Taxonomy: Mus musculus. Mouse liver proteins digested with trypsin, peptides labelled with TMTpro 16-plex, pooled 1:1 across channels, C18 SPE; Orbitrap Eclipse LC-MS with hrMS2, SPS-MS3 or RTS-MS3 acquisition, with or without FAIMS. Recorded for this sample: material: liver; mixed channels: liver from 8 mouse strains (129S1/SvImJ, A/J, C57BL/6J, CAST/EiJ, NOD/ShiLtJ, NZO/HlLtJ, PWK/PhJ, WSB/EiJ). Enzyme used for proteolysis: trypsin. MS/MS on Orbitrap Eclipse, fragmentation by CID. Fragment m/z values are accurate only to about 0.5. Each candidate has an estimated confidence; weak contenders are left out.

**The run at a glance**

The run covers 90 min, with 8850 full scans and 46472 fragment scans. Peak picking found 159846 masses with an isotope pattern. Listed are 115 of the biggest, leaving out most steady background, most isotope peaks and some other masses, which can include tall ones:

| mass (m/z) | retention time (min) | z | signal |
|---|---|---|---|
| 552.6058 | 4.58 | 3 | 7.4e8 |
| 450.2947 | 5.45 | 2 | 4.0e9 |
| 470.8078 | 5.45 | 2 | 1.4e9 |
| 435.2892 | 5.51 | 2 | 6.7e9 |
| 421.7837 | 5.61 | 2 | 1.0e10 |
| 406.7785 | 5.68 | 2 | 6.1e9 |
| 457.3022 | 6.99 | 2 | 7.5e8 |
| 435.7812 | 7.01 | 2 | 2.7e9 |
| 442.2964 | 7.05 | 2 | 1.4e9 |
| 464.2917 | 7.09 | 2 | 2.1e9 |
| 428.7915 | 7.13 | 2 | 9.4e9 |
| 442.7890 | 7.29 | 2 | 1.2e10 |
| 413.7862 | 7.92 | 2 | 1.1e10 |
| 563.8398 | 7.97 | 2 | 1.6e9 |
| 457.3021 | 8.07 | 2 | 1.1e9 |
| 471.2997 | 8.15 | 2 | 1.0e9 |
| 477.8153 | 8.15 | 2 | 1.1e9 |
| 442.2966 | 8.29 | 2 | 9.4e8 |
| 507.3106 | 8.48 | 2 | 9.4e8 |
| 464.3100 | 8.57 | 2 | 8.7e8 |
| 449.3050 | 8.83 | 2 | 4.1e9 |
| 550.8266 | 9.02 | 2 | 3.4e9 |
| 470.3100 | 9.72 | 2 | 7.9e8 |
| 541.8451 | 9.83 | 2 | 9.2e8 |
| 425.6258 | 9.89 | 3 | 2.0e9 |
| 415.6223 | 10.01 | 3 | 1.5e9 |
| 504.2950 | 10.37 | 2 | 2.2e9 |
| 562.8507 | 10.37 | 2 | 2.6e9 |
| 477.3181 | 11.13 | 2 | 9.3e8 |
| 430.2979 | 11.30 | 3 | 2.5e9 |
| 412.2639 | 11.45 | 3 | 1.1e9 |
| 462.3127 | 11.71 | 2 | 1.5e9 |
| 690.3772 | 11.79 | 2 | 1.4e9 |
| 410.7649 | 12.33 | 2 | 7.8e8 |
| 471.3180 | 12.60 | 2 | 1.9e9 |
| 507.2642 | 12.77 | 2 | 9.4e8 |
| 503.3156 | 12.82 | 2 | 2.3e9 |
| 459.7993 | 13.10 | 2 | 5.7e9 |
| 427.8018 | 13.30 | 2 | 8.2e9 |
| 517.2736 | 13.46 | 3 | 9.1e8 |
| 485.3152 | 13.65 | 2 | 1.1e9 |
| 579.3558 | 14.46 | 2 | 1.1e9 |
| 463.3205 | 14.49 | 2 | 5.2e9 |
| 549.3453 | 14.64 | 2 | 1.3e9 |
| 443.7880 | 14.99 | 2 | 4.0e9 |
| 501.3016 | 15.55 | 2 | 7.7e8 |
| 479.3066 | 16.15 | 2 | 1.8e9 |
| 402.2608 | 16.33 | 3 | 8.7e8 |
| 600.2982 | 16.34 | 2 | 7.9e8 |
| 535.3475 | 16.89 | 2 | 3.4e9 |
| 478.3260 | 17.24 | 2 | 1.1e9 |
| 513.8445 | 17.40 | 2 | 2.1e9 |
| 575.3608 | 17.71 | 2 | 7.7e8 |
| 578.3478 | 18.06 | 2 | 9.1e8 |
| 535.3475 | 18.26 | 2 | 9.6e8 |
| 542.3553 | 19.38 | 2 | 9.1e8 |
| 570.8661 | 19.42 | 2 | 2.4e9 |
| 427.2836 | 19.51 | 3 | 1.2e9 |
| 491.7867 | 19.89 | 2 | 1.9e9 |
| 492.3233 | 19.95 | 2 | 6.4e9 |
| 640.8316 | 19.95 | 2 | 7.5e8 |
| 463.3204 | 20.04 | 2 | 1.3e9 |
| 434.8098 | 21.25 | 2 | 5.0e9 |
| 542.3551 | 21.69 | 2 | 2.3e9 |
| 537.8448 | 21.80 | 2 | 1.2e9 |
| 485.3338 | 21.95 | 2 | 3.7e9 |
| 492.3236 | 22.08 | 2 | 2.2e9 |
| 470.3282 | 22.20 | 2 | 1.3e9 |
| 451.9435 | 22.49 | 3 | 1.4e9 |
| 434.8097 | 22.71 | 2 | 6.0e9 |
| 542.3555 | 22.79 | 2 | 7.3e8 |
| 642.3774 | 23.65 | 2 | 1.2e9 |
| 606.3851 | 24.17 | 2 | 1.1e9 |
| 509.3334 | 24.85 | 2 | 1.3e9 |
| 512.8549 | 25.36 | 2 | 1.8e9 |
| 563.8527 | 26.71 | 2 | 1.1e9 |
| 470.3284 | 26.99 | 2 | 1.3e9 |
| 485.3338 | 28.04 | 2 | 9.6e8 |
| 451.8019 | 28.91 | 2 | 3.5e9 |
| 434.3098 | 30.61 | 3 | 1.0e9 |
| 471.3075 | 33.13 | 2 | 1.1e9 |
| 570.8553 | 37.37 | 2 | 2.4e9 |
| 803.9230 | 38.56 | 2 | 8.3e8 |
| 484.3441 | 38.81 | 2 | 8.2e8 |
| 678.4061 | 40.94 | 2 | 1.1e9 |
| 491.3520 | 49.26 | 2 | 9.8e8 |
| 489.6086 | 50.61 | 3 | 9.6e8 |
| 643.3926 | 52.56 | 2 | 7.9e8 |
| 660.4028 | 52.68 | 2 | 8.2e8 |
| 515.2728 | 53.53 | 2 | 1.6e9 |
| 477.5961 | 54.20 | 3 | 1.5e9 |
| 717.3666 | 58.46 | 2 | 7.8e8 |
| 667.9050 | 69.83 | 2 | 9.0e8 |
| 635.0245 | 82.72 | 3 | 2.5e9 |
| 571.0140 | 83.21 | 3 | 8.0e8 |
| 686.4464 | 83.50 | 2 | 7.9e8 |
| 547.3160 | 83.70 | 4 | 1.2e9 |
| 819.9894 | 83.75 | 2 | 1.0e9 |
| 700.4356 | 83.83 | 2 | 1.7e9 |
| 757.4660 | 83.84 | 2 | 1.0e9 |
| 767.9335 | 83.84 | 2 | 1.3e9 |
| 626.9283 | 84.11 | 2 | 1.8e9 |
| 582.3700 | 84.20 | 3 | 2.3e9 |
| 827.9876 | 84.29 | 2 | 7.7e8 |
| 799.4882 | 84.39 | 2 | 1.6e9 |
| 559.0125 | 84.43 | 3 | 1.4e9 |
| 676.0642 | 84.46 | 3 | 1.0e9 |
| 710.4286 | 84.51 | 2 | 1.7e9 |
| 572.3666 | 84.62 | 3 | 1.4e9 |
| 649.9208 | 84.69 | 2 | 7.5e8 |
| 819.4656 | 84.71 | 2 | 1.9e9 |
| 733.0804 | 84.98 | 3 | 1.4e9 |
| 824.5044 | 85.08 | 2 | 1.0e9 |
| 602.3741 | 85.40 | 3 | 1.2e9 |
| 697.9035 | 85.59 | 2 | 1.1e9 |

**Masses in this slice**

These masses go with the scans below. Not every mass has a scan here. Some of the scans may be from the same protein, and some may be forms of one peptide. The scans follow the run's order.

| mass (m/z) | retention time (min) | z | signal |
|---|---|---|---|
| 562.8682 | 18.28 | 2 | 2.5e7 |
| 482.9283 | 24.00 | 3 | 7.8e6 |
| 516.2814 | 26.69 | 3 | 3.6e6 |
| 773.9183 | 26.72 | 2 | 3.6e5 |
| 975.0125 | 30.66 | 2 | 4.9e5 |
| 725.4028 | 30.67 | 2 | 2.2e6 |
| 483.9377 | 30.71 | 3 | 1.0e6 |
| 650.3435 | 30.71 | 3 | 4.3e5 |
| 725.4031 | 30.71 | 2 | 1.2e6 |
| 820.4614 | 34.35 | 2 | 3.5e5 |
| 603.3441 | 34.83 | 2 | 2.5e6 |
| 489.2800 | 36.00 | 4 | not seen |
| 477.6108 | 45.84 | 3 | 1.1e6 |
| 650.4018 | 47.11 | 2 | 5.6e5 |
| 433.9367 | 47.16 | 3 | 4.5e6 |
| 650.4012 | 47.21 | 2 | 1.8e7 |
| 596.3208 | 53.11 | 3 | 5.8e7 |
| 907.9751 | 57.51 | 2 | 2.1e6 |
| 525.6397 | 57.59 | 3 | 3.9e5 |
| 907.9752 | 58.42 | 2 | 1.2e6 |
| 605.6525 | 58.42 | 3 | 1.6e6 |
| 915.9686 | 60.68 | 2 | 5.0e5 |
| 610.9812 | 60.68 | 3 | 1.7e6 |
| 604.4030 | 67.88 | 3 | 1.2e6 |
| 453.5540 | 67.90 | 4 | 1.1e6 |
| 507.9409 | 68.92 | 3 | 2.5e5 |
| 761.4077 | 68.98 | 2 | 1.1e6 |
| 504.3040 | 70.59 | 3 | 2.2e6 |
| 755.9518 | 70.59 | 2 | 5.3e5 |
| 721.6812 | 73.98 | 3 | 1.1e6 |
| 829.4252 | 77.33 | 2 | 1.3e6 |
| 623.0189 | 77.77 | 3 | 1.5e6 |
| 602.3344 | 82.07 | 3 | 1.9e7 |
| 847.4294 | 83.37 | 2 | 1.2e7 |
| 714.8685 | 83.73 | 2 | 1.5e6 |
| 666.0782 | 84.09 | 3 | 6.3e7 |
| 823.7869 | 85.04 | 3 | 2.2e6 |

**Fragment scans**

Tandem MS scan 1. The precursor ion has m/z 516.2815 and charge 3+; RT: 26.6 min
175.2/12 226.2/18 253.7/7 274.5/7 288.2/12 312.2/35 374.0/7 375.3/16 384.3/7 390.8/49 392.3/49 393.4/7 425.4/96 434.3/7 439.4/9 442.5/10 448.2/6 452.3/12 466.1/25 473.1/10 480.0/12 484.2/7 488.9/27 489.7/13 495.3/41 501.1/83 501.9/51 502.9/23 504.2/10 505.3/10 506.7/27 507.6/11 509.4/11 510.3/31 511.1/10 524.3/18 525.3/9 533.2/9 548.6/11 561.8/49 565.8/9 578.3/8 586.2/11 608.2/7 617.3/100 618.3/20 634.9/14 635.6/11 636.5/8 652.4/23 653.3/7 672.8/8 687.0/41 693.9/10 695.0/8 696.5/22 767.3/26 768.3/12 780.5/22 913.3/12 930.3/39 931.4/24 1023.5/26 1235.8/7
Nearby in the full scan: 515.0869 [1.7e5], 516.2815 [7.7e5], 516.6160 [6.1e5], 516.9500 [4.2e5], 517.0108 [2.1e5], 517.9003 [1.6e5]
Best hit: (tmtpro)-SPQYS(fo)QVIHR (0.90)
Source protein: Selenium-binding protein 2 (Selenbp2, Q63836) (or a close relative)
Annotated peaks:
175.2  y1+
312.2  y2+
375.3  y6-H2O++
384.3  y6++
390.8  b4++
392.3  b1+
393.4  b1+ isotope
425.4  y3+
439.4  b5-H2O++
448.2  b5++
466.1  y7++
510.3  prec-H2O+++
524.3  y4+
561.8  b7++
578.3  y9++
617.3  b3+
652.4  y5+
653.3  y5+ isotope
687.0  b9++
767.3  y6+
768.3  y6+ isotope
780.5  b4+
930.3  y7+
931.4  y7+ isotope
1023.5  b6+
1235.8  b8+

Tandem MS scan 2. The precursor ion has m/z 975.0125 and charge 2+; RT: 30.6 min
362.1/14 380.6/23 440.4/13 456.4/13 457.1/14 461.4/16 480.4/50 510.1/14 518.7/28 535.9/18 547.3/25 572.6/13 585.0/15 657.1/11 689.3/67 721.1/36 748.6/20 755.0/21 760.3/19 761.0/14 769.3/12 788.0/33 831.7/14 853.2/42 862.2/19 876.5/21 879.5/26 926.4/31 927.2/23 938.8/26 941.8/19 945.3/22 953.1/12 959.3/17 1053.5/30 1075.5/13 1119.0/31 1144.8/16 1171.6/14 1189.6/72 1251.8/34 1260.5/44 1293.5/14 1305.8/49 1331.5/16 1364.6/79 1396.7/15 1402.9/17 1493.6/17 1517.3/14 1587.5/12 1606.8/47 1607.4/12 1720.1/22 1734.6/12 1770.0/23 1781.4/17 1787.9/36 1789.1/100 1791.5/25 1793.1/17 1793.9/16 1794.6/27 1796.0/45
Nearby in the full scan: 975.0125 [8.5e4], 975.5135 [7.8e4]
Best hit: (tmtpro)-GQGAAAAQQGGYEIPAR (0.99)
Source protein: Kinesin light chain 4 (Klc4, Q9DBS5)
Annotated peaks:
362.1  b1+
456.4  y4+
547.3  b3+
689.3  b5+
760.3  b6+
959.3  b8+
1189.6  y11+
1260.5  y12+
1331.5  y13+
1364.6  b12+
1493.6  b13+
1606.8  b14+

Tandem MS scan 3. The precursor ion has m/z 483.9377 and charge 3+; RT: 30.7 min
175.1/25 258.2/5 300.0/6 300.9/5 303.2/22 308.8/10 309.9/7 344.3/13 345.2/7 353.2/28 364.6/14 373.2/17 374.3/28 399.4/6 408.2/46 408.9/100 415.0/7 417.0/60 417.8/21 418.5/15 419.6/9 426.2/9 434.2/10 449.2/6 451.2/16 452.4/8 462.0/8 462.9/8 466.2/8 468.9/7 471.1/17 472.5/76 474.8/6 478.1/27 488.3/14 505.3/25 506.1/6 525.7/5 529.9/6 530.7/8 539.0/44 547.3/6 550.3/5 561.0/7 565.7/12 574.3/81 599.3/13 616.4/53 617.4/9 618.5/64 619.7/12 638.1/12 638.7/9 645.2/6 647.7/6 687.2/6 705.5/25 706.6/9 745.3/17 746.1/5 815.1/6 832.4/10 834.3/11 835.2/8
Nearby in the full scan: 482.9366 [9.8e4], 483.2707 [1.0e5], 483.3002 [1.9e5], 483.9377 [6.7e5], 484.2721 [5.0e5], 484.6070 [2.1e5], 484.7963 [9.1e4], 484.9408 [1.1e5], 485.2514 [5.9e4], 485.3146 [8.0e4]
Best hit: (tmtpro)-LSISEQNAQR (0.99)
Source protein: Apolipoprotein B-100 (Apob, E9Q414)
Annotated peaks:
175.1  y1+
303.2  y2+
308.8  y5++
373.2  y6++
374.3  y3+
408.9  b5-H2O++
417.0  y7++
478.1  prec-H2O+++
488.3  y4+
505.3  b2+
506.1  b2+ isotope
529.9  b7-H2O++
539.0  b7++
574.3  b8++
599.3  y5-NH3+
616.4  y5+
617.4  y5+ isotope
618.5  b3+
619.7  b3+ isotope
638.7  b9++
705.5  b4+
706.6  b4+ isotope
745.3  y6+
746.1  y6+ isotope
832.4  y7+

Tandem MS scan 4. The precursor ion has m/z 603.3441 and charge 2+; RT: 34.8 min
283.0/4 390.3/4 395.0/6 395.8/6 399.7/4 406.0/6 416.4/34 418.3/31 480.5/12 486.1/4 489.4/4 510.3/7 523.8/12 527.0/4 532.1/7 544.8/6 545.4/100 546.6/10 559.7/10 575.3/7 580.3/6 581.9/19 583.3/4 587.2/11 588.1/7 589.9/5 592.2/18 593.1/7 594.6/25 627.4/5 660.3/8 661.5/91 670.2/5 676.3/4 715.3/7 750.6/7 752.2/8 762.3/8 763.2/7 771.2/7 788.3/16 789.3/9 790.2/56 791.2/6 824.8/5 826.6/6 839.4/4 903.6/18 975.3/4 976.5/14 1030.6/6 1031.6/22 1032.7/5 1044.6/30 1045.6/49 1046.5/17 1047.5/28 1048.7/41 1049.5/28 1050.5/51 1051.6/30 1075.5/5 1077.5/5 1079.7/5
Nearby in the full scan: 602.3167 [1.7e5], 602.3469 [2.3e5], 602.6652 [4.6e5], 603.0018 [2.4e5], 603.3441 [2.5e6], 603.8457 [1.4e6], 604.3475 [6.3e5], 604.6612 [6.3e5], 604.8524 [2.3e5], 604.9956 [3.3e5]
Best hit: (tmtpro)-LQDELQR (0.98)
Source protein: Cingulin (Cgn, P59242)
Annotated peaks:
390.3  a1+
416.4  y3+
418.3  b1+
545.4  y4+
594.6  prec-H2O++
660.3  y5+
661.5  b3+
788.3  y6+
789.3  y6+ isotope
903.6  b5+
1031.6  b6+
1032.7  b6+ isotope

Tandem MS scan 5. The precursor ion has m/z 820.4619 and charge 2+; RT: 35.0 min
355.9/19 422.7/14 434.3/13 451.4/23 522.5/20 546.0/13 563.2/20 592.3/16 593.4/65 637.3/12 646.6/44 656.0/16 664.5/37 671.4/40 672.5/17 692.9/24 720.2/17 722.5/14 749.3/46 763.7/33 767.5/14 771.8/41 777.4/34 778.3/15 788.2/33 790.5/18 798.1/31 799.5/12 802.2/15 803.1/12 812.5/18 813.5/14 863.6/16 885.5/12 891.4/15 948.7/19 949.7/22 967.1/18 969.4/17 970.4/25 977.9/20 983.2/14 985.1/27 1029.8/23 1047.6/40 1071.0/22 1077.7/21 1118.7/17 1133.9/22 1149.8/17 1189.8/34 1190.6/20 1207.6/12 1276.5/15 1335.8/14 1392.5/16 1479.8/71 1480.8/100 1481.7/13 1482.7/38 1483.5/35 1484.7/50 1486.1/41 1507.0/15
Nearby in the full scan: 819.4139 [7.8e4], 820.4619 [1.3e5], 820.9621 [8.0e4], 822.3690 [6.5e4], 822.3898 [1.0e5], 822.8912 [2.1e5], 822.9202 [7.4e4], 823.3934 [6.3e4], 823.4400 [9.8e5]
Best hit: (tmtpro)-EEEGNLAAAK(tmtpro) (0.99)
Source protein: Cingulin (Cgn, P59242)
Annotated peaks:
434.3  b1+
451.4  y1+
522.5  y2+
563.2  b2+
593.4  y3+
664.5  y4+
749.3  b4+
777.4  y5+
778.3  y5+ isotope
948.7  y7+
1047.6  b7+
1077.7  y8+
1118.7  b8+
1189.8  b9+
1190.6  b9+ isotope

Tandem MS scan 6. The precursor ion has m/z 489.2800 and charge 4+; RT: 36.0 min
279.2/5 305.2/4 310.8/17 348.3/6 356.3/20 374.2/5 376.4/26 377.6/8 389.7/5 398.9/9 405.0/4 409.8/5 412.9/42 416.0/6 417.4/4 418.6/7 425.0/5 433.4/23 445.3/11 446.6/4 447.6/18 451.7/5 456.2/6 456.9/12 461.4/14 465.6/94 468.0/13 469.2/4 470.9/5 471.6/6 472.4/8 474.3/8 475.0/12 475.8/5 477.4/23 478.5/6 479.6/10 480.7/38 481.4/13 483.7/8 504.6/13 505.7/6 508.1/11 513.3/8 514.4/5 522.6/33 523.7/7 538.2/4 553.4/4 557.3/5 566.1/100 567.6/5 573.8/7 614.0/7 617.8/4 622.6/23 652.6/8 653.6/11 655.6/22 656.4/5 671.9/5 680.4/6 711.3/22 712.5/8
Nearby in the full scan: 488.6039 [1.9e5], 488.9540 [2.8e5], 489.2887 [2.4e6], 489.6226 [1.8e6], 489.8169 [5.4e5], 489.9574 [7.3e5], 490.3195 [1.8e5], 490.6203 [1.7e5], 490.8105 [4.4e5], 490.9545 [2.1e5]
Best hit: (tmtpro)-QYDISNPQK(tmtpro)PR (0.95)
Source protein: Selenium-binding protein 2 (Selenbp2, Q63836) (or a close relative)
Annotated peaks:
310.8  y5+++
412.9  b4++
433.4  b1+
465.6  y5++
508.1  y10+++
513.3  b6++
522.6  y6++
566.1  y7++
622.6  y8++
711.3  b3+
712.5  b3+ isotope

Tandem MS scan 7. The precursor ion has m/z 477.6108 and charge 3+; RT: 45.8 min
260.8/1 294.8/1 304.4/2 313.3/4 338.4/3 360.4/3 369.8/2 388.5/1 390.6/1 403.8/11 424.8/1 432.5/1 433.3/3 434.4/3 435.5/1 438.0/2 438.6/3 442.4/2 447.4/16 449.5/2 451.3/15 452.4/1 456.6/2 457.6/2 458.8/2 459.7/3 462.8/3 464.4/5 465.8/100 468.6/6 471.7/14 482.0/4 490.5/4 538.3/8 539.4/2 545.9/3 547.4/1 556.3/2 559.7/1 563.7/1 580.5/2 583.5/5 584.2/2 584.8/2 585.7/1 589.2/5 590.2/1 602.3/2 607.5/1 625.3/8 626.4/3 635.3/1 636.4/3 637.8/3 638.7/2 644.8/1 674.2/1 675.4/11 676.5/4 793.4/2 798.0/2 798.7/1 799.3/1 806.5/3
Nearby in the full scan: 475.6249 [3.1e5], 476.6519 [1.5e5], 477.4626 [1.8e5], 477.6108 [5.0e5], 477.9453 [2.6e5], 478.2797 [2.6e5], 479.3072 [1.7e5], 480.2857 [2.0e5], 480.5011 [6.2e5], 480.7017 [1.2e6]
Best hit: (tmtpro)-LQEMSSK(tmtpro) (0.95)
Source protein: Fatty acid synthase (Fasn, P19096)
Annotated peaks:
403.8  b4++
433.3  y1-H2O+
447.4  b5++
451.3  y1+
452.4  y1+ isotope
471.7  prec-H2O+++
538.3  y2+
539.4  y2+ isotope
625.3  y3+
626.4  y3+ isotope
675.4  b3+
676.5  b3+ isotope
806.5  b4+

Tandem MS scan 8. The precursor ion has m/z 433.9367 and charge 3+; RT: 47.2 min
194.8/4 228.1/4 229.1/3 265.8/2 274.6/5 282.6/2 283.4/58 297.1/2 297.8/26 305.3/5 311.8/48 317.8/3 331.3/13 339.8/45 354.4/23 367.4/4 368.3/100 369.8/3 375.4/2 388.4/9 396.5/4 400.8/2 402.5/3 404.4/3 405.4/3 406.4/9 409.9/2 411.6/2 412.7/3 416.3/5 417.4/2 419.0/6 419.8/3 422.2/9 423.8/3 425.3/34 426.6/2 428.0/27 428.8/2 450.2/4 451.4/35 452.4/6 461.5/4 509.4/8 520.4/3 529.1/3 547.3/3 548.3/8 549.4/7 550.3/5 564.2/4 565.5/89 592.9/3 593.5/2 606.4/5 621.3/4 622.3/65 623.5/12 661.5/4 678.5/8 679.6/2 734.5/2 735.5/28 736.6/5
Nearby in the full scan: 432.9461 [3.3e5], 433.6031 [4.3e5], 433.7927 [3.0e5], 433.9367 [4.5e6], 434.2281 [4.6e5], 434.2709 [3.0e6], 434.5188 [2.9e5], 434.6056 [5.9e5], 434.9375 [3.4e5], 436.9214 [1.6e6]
Best hit: (tmtpro)-M(ox)LGGLGK(tmtpro) (0.95)
Source protein: Protein FAM25A (Fam25a, Q8CF02)
Annotated peaks:
283.4  b2++
331.3  b4-H2O++ or y4-NH3++
339.8  y4++
368.3  y5++
428.0  prec-H2O+++
451.4  y1+
565.5  b2+
622.3  b3+
623.5  b3+ isotope
678.5  y4+
735.5  y5+
736.6  y5+ isotope

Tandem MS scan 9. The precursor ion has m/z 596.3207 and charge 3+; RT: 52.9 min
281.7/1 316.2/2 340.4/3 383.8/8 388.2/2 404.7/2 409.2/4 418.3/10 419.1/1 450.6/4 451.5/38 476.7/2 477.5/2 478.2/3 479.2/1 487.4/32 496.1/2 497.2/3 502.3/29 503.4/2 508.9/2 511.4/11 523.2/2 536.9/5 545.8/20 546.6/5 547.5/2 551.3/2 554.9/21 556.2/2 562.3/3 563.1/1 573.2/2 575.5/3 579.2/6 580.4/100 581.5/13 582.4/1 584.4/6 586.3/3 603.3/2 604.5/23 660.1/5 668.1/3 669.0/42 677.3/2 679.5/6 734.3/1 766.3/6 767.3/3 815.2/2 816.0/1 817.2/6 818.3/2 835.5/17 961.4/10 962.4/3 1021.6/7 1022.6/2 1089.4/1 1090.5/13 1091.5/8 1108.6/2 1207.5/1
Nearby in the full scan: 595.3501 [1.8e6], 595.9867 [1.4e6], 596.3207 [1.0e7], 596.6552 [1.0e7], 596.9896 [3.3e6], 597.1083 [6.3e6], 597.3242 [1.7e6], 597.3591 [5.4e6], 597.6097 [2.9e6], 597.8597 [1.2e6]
Best hit: (tmtpro)-NEEGTWSVEK(tmtpro) (0.99)
Source protein: Selenium-binding protein 2 (Selenbp2, Q63836)
Annotated peaks:
340.4  y3++
383.8  y4++
418.3  b5++
451.5  y1+
476.7  y5++
502.3  b6-H2O++
511.4  b6++
545.8  b7-H2O++
554.9  b7++
562.3  y2-H2O+
580.4  y2+
581.5  y2+ isotope
604.5  b8++
660.1  b9-H2O++
669.0  b9++
677.3  b3+
679.5  y3+
835.5  b5+
1021.6  b6+
1022.6  b6+ isotope
1090.5  b7-H2O+
1091.5  b7-H2O+ isotope
1108.6  b7+

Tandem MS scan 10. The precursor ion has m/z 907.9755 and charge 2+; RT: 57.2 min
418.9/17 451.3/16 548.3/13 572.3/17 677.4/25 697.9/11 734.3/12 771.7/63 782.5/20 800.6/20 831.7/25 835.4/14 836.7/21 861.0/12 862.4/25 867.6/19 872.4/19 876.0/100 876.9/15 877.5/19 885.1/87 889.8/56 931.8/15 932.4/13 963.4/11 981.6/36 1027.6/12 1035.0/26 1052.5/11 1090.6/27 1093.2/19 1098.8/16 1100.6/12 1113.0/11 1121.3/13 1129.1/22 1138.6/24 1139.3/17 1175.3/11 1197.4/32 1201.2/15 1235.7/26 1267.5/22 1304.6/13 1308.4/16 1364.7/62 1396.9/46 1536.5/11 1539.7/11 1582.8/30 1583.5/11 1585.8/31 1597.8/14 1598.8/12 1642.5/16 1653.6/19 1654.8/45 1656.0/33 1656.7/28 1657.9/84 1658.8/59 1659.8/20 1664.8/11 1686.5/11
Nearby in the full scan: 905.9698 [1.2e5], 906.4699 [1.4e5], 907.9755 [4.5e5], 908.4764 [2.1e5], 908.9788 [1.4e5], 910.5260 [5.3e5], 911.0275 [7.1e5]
Best hit: (tmtpro)-NEEGTWS(fo)VEK(tmtpro) (0.35) / something unlisted (0.65)
Source protein: Selenium-binding protein 2 (Selenbp2, Q63836), if the peptide is right
Annotated peaks:
451.3  y1+
548.3  b2+
677.4  b3+
734.3  b4+
835.4  b5+
1138.6  y7+
1235.7  b8+
1267.5  y8+
1364.7  b9+
1396.9  y9+

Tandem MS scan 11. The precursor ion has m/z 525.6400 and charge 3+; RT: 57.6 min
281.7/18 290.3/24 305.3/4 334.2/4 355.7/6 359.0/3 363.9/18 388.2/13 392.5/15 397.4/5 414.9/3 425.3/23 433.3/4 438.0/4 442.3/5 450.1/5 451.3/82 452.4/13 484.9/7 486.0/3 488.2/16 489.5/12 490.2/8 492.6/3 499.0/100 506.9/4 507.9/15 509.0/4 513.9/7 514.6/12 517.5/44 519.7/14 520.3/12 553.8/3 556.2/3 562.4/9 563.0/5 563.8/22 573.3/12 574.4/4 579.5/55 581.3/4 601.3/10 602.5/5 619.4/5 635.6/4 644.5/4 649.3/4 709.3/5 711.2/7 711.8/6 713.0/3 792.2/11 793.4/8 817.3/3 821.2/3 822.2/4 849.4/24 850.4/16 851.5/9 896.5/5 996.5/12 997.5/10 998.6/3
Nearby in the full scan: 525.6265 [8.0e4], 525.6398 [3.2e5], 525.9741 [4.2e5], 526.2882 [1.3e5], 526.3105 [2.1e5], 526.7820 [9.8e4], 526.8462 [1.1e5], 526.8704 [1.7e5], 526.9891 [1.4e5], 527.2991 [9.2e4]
Best hit: (tmtpro)-LASSEGFQK(tmtpro) (0.80) / something unlisted (0.20)
Source protein: Cingulin (Cgn, P59242), if the peptide is right
Annotated peaks:
290.3  y2++
363.9  y3++
392.5  y4++
425.3  b6++
433.3  y1-H2O+
451.3  y1+
452.4  y1+ isotope
489.5  b2+
499.0  b7++
519.7  prec-H2O+++
562.4  y2-NH3+
563.0  b8++
579.5  y8++ or y2+
849.4  b6+
850.4  b6+ isotope
996.5  b7+

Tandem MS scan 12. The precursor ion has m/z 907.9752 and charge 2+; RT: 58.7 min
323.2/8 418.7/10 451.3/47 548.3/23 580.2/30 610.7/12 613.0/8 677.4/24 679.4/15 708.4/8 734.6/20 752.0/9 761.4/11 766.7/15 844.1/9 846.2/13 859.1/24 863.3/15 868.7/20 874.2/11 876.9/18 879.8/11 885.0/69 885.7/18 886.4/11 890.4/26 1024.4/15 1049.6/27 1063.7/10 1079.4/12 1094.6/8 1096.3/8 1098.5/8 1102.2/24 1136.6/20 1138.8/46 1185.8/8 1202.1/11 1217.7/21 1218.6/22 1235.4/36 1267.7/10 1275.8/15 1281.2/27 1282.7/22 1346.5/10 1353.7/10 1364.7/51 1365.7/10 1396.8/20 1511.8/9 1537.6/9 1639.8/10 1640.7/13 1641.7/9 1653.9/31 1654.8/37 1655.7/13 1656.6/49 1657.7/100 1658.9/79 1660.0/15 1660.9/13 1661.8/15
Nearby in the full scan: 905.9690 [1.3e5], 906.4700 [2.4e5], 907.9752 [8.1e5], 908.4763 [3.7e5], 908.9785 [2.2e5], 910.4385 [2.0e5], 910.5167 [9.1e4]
Relative to scan 9, the neutral mass is about 28.00 Da heavier. The peaks in common include scan 9's b3+, y1+, y2+ and y3+. Shifted by that mass: scan 9's b5+ to 863.3, b6+ to 1049.6, b7+ to 1136.6.
Best hit: (tmtpro)-NEEGT(fo)WSVEK(tmtpro) (0.90)
Source protein: Selenium-binding protein 2 (Selenbp2, Q63836)
Annotated peaks:
451.3  y1+
548.3  b2+
580.2  y2+
677.4  b3+
679.4  y3+
734.6  b4+
766.7  y4+
863.3  b5+
1049.6  b6+
1063.7  y6-H2O+
1136.6  b7+
1138.8  y7+
1217.7  b8-H2O+
1218.6  b8-NH3+
1235.4  b8+
1267.7  y8+
1364.7  b9+
1365.7  b9+ isotope
1396.8  y9+

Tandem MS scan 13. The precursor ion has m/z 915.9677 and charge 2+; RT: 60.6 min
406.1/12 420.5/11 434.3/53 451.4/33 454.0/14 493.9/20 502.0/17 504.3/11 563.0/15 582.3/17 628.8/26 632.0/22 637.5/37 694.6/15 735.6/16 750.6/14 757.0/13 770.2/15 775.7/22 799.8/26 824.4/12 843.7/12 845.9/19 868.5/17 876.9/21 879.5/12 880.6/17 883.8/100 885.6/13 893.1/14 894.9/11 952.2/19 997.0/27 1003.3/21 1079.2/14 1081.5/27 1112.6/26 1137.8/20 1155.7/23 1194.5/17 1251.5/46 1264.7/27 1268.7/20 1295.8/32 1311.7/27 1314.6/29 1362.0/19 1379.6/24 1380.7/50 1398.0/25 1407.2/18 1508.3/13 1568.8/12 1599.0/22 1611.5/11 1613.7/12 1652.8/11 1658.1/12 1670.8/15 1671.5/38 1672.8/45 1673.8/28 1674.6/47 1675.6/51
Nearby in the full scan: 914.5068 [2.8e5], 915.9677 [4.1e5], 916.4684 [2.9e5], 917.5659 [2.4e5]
Best hit: (tmtpro)-EEMEEELGEK(tmtpro) (0.99)
Source protein: Cingulin (Cgn, P59242)
Annotated peaks:
434.3  b1+
451.4  y1+
637.5  y3+
750.6  y4+
879.5  y5+
1081.5  b6+
1137.8  y7+
1194.5  b7+
1251.5  b8+
1268.7  y8+
1380.7  b9+

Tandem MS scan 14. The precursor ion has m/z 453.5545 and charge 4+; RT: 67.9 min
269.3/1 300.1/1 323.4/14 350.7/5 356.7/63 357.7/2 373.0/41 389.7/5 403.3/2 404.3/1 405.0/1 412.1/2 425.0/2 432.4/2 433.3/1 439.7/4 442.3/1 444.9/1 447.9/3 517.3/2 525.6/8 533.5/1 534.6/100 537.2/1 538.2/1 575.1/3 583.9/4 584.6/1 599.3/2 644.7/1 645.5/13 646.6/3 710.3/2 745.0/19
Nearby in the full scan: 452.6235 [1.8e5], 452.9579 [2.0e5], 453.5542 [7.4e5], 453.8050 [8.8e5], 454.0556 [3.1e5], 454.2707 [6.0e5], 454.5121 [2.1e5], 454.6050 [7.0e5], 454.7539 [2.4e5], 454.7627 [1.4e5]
Best hit: (tmtpro)-VIQVPSK(tmtpro)K(tmtpro) (0.95)
Source protein: Selenium-binding protein 2 (Selenbp2, Q63836) (or a close relative)
Annotated peaks:
323.4  b3++
356.7  y4+++
373.0  b4++
389.7  y5+++
525.6  y4-H2O++
534.6  y4++
575.1  y5-H2O++
583.9  y5++
645.5  b3+
646.6  b3+ isotope

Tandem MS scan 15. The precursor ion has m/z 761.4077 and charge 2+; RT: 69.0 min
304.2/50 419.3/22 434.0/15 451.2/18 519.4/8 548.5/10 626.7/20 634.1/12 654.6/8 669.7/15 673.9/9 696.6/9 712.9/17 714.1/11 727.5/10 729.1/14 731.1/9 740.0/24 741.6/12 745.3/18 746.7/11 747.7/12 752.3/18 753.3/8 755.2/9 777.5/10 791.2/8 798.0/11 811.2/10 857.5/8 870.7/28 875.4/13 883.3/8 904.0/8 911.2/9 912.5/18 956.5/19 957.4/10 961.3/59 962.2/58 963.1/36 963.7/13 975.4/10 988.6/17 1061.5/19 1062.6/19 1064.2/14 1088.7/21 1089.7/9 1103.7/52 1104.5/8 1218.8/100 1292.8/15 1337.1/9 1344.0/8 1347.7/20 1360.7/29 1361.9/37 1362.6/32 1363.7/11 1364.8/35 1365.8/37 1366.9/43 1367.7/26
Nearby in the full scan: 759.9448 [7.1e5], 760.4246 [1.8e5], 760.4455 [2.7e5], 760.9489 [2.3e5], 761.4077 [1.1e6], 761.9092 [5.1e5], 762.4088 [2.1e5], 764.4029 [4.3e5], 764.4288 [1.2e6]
Best hit: (tmtpro)-ELSIQIDDER (0.99)
Source protein: Cingulin (Cgn, P59242)
Annotated peaks:
304.2  y2+
419.3  y3+
519.4  a2+
747.7  b4+
857.5  b5-H2O+
875.4  b5+
975.4  y8+
988.6  b6+
1088.7  y9+
1089.7  y9+ isotope
1103.7  b7+
1218.8  b8+
1347.7  b9+

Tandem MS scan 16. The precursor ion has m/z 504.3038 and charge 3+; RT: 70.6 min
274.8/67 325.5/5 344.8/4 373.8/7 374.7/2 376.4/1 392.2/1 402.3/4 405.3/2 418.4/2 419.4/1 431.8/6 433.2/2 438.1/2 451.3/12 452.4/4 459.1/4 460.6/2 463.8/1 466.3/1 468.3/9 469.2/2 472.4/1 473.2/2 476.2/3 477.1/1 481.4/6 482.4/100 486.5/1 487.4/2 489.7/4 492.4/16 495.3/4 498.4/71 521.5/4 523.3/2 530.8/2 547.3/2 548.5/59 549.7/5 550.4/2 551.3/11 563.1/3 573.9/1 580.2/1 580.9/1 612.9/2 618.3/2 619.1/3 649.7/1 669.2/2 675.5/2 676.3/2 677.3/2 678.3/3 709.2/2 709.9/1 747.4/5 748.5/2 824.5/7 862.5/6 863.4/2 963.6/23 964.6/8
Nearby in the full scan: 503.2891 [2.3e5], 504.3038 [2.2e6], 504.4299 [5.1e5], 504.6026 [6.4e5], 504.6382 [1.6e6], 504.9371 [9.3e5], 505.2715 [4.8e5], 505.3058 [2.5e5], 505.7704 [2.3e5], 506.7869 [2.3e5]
Best hit: (tmtpro)-LSLEDTPK(tmtpro) (0.99)
Source protein: Apolipoprotein B-100 (Apob, E9Q414)
Annotated peaks:
274.8  y2++
418.4  b1+
431.8  b5++
451.3  y1+
452.4  y1+ isotope
473.2  b6-H2O++
482.4  b6++
498.4  prec-H2O+++
547.3  y7++
548.5  y2+
747.4  b4+
748.5  b4+ isotope
862.5  b5+
863.4  b5+ isotope
963.6  b6+
964.6  b6+ isotope

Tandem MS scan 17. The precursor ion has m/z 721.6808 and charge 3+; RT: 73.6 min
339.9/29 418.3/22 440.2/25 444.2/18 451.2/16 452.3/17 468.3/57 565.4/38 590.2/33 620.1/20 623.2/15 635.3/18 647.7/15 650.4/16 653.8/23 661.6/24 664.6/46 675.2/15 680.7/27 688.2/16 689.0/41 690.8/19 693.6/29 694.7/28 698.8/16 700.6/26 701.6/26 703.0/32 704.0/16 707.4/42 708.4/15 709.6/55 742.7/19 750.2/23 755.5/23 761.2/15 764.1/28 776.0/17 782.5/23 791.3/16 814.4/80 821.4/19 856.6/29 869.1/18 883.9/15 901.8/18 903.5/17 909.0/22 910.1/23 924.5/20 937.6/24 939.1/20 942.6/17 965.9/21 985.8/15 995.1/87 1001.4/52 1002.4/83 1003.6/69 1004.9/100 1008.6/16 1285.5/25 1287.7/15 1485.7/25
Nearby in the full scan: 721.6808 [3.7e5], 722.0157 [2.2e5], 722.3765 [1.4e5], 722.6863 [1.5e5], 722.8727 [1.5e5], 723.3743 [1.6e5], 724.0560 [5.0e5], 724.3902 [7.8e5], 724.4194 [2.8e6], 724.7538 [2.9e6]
Best hit: not identified

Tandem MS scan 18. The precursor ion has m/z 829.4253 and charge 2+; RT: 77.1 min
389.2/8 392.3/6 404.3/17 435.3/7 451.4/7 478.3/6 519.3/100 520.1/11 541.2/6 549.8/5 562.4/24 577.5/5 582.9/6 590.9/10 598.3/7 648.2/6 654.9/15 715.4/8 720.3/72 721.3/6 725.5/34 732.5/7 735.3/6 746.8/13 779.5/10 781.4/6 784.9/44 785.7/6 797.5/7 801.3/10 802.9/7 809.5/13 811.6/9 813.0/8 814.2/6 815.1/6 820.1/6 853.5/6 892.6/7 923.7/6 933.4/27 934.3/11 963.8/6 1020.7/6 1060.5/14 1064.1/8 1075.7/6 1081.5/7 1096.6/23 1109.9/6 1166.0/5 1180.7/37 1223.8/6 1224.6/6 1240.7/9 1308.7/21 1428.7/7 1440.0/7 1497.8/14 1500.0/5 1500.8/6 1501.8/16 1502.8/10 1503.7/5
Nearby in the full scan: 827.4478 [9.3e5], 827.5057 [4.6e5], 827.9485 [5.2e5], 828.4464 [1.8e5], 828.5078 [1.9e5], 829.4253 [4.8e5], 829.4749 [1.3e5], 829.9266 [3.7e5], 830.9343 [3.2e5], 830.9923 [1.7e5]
Best hit: (tmtpro)-SAVYPTSAVQMEA (0.99)
Source protein: Mitochondrial peptide methionine sulfoxide reductase (Msra, Q9D6Y7)
Annotated peaks:
392.3  b1+
435.3  a2+
478.3  y4+
562.4  b3+
725.5  b4+
933.4  y9+
934.3  y9+ isotope
1081.5  b8+
1096.6  y10+
1180.7  b9+
1308.7  b10+
1440.0  b11+

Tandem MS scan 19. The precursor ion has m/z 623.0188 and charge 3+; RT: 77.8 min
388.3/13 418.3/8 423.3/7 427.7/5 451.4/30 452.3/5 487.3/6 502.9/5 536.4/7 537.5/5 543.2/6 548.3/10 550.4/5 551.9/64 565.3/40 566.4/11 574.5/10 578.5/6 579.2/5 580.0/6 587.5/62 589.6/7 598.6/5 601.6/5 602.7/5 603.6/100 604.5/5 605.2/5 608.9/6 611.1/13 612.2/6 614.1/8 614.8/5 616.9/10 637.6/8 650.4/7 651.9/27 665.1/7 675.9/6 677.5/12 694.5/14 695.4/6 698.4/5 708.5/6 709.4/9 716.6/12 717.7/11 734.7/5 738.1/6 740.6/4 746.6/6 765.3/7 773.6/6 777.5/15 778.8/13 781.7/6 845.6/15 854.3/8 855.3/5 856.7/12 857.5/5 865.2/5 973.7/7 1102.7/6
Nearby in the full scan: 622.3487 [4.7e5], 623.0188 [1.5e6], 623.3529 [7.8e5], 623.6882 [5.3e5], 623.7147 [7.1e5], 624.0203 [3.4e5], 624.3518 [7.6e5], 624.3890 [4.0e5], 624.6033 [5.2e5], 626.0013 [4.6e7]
Best hit: (tmtpro)-LQGLEQEAENK(tmtpro) (0.99)
Source protein: Cingulin (Cgn, P59242)
Annotated peaks:
418.3  b1+
451.4  y1+
452.3  y1+ isotope
548.3  y2-NH3+
551.9  b7++
565.3  y2+
566.4  y2+ isotope
587.5  b8++
603.6  b3+
604.5  b3+ isotope
651.9  b9++
677.5  y3-NH3+
694.5  y3+
695.4  y3+ isotope
716.6  b4+
845.6  b5+
973.7  b6+
1102.7  b7+

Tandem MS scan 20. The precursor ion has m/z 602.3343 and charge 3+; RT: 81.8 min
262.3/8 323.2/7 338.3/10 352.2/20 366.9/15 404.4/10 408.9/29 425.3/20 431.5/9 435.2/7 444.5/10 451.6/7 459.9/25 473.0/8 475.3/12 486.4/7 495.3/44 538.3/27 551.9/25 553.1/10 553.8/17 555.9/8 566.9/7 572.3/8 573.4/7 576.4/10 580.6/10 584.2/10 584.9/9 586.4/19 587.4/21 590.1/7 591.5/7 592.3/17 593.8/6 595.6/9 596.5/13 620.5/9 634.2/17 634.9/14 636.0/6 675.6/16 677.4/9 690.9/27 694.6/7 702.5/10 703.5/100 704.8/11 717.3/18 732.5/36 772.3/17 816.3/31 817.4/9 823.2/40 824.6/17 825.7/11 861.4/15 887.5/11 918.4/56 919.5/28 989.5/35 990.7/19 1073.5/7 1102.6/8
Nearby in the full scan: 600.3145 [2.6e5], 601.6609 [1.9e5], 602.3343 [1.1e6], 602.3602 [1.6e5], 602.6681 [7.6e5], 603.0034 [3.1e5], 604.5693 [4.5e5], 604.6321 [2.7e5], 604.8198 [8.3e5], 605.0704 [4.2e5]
Best hit: (tmtpro)-VAEVLAGEGHLYSR (0.99)
Source protein: Fatty acid synthase (Fasn, P19096)
Annotated peaks:
262.3  y2+
338.3  y5++
366.9  y6++
404.4  b1+
425.3  y3+
431.5  y7++
444.5  y12+++ or b6++
459.9  y8++
473.0  b7++
475.3  b2+
486.4  y9-H2O++
495.3  y9++
538.3  y4+
551.9  y10++
576.4  a3+
586.4  b3-H2O+
596.5  prec-H2O+++
675.6  y5+ or a4+
690.9  b11++
703.5  b4+
732.5  y6+
772.3  b12++
816.3  b13++ or b5+
861.4  y7+
887.5  b6+
918.4  y8+
919.5  y8+ isotope
989.5  y9+
1073.5  b8+
1102.6  y10+

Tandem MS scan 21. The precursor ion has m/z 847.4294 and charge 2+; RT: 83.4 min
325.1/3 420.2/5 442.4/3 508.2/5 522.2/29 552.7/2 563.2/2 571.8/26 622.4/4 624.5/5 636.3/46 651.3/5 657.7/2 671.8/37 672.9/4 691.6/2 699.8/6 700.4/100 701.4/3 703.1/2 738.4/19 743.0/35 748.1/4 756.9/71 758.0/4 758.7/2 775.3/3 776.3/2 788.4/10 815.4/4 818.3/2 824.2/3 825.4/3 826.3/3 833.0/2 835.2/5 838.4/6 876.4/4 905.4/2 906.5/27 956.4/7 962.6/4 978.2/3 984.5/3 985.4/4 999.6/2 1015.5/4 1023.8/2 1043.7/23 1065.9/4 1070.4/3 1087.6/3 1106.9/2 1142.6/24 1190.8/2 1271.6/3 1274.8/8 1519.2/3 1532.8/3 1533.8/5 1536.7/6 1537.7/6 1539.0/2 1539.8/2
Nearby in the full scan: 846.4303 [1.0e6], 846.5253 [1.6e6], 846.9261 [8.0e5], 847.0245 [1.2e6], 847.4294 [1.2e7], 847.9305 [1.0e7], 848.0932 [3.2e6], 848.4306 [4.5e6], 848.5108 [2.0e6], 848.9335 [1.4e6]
Best hit: (tmtpro)-DGFNPAHVEAGLY (0.99)
Source protein: Selenium-binding protein 2 (Selenbp2, Q63836) (or a close relative)
Annotated peaks:
420.2  b1+
522.2  b7++
571.8  b8++
636.3  b9++
651.3  y6+
671.8  b10++
700.4  b11++
738.4  b4+
756.9  b12++
788.4  y7+
818.3  b5-NH3+
906.5  b6+
956.4  y9+
1015.5  a7+
1142.6  b8+
1271.6  b9+

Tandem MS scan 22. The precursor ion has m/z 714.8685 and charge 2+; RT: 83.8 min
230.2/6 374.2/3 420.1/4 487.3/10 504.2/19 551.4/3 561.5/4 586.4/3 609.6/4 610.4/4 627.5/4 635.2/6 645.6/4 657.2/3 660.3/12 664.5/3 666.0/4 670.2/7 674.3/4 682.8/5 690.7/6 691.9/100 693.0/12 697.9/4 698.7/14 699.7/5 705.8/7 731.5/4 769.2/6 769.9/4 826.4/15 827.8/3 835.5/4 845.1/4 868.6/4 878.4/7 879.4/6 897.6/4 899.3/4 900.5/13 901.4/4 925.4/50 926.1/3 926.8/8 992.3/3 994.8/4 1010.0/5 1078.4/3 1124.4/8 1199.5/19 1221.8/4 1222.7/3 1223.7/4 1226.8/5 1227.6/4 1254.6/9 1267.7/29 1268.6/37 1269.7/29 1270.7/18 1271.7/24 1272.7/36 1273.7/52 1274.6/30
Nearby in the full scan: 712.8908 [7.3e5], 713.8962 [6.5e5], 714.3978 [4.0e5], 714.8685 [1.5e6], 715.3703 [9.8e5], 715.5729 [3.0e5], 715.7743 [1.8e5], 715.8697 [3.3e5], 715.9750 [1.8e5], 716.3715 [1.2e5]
Best hit: (tmtpro)-S(fo)MFAGVPTMR (0.90)
Source protein: Surfeit locus protein 4 (Surf4, Q64310)
Annotated peaks:
420.1  b1+
487.3  y4-NH3+
504.2  y4+
551.4  b2+
660.3  y6+
705.8  prec-H2O++
769.2  b4+
826.4  b5+
878.4  y8+
925.4  b6+
1254.6  b9+

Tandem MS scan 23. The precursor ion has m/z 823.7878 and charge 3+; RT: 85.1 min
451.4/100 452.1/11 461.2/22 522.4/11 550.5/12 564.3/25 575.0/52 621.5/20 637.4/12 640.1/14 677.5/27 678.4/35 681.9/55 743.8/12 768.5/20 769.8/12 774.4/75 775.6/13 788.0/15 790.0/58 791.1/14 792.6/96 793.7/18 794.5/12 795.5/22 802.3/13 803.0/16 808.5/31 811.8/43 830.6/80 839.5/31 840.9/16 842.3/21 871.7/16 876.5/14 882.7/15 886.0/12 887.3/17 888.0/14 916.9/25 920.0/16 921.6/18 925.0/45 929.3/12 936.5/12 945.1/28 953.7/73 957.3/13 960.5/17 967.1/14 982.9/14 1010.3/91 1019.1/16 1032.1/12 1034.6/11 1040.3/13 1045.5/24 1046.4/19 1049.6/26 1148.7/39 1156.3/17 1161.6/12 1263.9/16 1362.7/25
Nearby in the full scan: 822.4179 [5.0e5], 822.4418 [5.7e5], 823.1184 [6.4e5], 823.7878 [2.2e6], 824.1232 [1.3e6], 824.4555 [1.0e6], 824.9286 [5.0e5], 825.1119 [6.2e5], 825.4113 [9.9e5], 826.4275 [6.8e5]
Best hit: (tmtpro)-EGSVMLQVDVDTVNGGLK(tmtpro) (0.99)
Source protein: Selenium-binding protein 2 (Selenbp2, Q63836)
Annotated peaks:
451.4  y1+
575.0  b8++
621.5  y3+
677.5  b4+
678.4  y4+
681.9  b10++
790.0  b12++
792.6  y5+
793.7  y5+ isotope
808.5  b5+
830.6  b13-H2O++
839.5  b13++
921.6  b6+
925.0  b15++
953.7  b16++
1010.3  b17++
1049.6  b7+
1148.7  b8+
1362.7  b10+

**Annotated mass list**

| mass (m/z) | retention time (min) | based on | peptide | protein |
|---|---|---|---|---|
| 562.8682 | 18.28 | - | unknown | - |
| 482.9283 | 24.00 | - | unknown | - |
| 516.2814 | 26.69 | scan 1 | (tmtpro)-SPQYS(fo)QVIHR | Selenbp2 (or a close relative) |
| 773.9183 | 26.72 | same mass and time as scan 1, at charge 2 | (tmtpro)-SPQYS(fo)QVIHR | Selenbp2 (or a close relative) |
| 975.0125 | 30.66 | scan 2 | (tmtpro)-GQGAAAAQQGGYEIPAR | Klc4 |
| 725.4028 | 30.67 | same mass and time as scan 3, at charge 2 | (tmtpro)-LSISEQNAQR | Apob |
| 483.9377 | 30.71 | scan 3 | (tmtpro)-LSISEQNAQR | Apob |
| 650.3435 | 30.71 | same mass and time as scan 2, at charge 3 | (tmtpro)-GQGAAAAQQGGYEIPAR | Klc4 |
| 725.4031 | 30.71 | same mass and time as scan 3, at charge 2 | (tmtpro)-LSISEQNAQR | Apob |
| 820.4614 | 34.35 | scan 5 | (tmtpro)-EEEGNLAAAK(tmtpro) | Cgn |
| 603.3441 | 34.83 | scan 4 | (tmtpro)-LQDELQR | Cgn |
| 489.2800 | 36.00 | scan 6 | (tmtpro)-QYDISNPQK(tmtpro)PR | Selenbp2 (or a close relative) |
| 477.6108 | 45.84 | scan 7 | (tmtpro)-LQEMSSK(tmtpro) | Fasn |
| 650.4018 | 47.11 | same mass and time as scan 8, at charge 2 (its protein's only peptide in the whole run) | (tmtpro)-M(ox)LGGLGK(tmtpro) | Fam25a (rests on one peptide) |
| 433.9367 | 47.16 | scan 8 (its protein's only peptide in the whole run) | (tmtpro)-M(ox)LGGLGK(tmtpro) | Fam25a (rests on one peptide) |
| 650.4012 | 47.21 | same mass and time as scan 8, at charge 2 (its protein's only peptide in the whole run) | (tmtpro)-M(ox)LGGLGK(tmtpro) | Fam25a (rests on one peptide) |
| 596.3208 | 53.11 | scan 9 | (tmtpro)-NEEGTWSVEK(tmtpro) | Selenbp2 |
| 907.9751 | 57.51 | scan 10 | (tmtpro)-NEEGTWS(fo)VEK(tmtpro) (only a guess) | Selenbp2, if the peptide is right |
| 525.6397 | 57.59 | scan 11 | (tmtpro)-LASSEGFQK(tmtpro) (uncertain) | Cgn, if the peptide is right |
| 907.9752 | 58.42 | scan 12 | (tmtpro)-NEEGT(fo)WSVEK(tmtpro) | Selenbp2 |
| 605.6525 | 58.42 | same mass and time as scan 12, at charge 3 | (tmtpro)-NEEGT(fo)WSVEK(tmtpro) | Selenbp2 |
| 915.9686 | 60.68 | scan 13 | (tmtpro)-EEMEEELGEK(tmtpro) | Cgn |
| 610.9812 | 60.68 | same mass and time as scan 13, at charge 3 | (tmtpro)-EEMEEELGEK(tmtpro) | Cgn |
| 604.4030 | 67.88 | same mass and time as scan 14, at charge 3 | (tmtpro)-VIQVPSK(tmtpro)K(tmtpro) | Selenbp2 (or a close relative) |
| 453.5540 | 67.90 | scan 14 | (tmtpro)-VIQVPSK(tmtpro)K(tmtpro) | Selenbp2 (or a close relative) |
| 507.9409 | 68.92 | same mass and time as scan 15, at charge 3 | (tmtpro)-ELSIQIDDER | Cgn |
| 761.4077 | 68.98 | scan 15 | (tmtpro)-ELSIQIDDER | Cgn |
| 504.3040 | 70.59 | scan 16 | (tmtpro)-LSLEDTPK(tmtpro) | Apob |
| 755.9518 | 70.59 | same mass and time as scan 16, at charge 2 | (tmtpro)-LSLEDTPK(tmtpro) | Apob |
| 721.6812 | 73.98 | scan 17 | unknown | - |
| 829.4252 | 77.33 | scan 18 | (tmtpro)-SAVYPTSAVQMEA | Msra |
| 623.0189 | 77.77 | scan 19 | (tmtpro)-LQGLEQEAENK(tmtpro) | Cgn |
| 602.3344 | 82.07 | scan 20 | (tmtpro)-VAEVLAGEGHLYSR | Fasn |
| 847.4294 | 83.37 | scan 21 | (tmtpro)-DGFNPAHVEAGLY | Selenbp2 (or a close relative) |
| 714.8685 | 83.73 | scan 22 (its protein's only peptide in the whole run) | (tmtpro)-S(fo)MFAGVPTMR | Surf4 (rests on one peptide) |
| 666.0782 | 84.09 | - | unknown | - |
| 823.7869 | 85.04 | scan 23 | (tmtpro)-EGSVMLQVDVDTVNGGLK(tmtpro) | Selenbp2 |

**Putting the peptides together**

- Scans 1, 6, 9, 12, 14, 21 and 23: 6 peptides of Selenium-binding protein 2 (Selenbp2, Q63836). These scans cover residues 53-62, 212-224, 280-297, 334-344 and 420-437 of its 472 residues. 4 of the peptides could also come from a close relative. Scan 10 may belong here too.
- Scans 3 and 16: 2 peptides of Apolipoprotein B-100 (Apob, E9Q414). These scans cover residues 286-293 and 335-344 of its 4505 residues.
- Scans 4, 5, 13, 15 and 19: 5 peptides of Cingulin (Cgn, P59242). These scans cover residues 585-594, 774-783, 899-905, 931-941 and 1072-1081 of its 1191 residues. Scan 11 may belong here too.
- Scans 7 and 20: 2 peptides of Fatty acid synthase (Fasn, P19096). These scans cover residues 1237-1250 and 2181-2187 of its 2504 residues.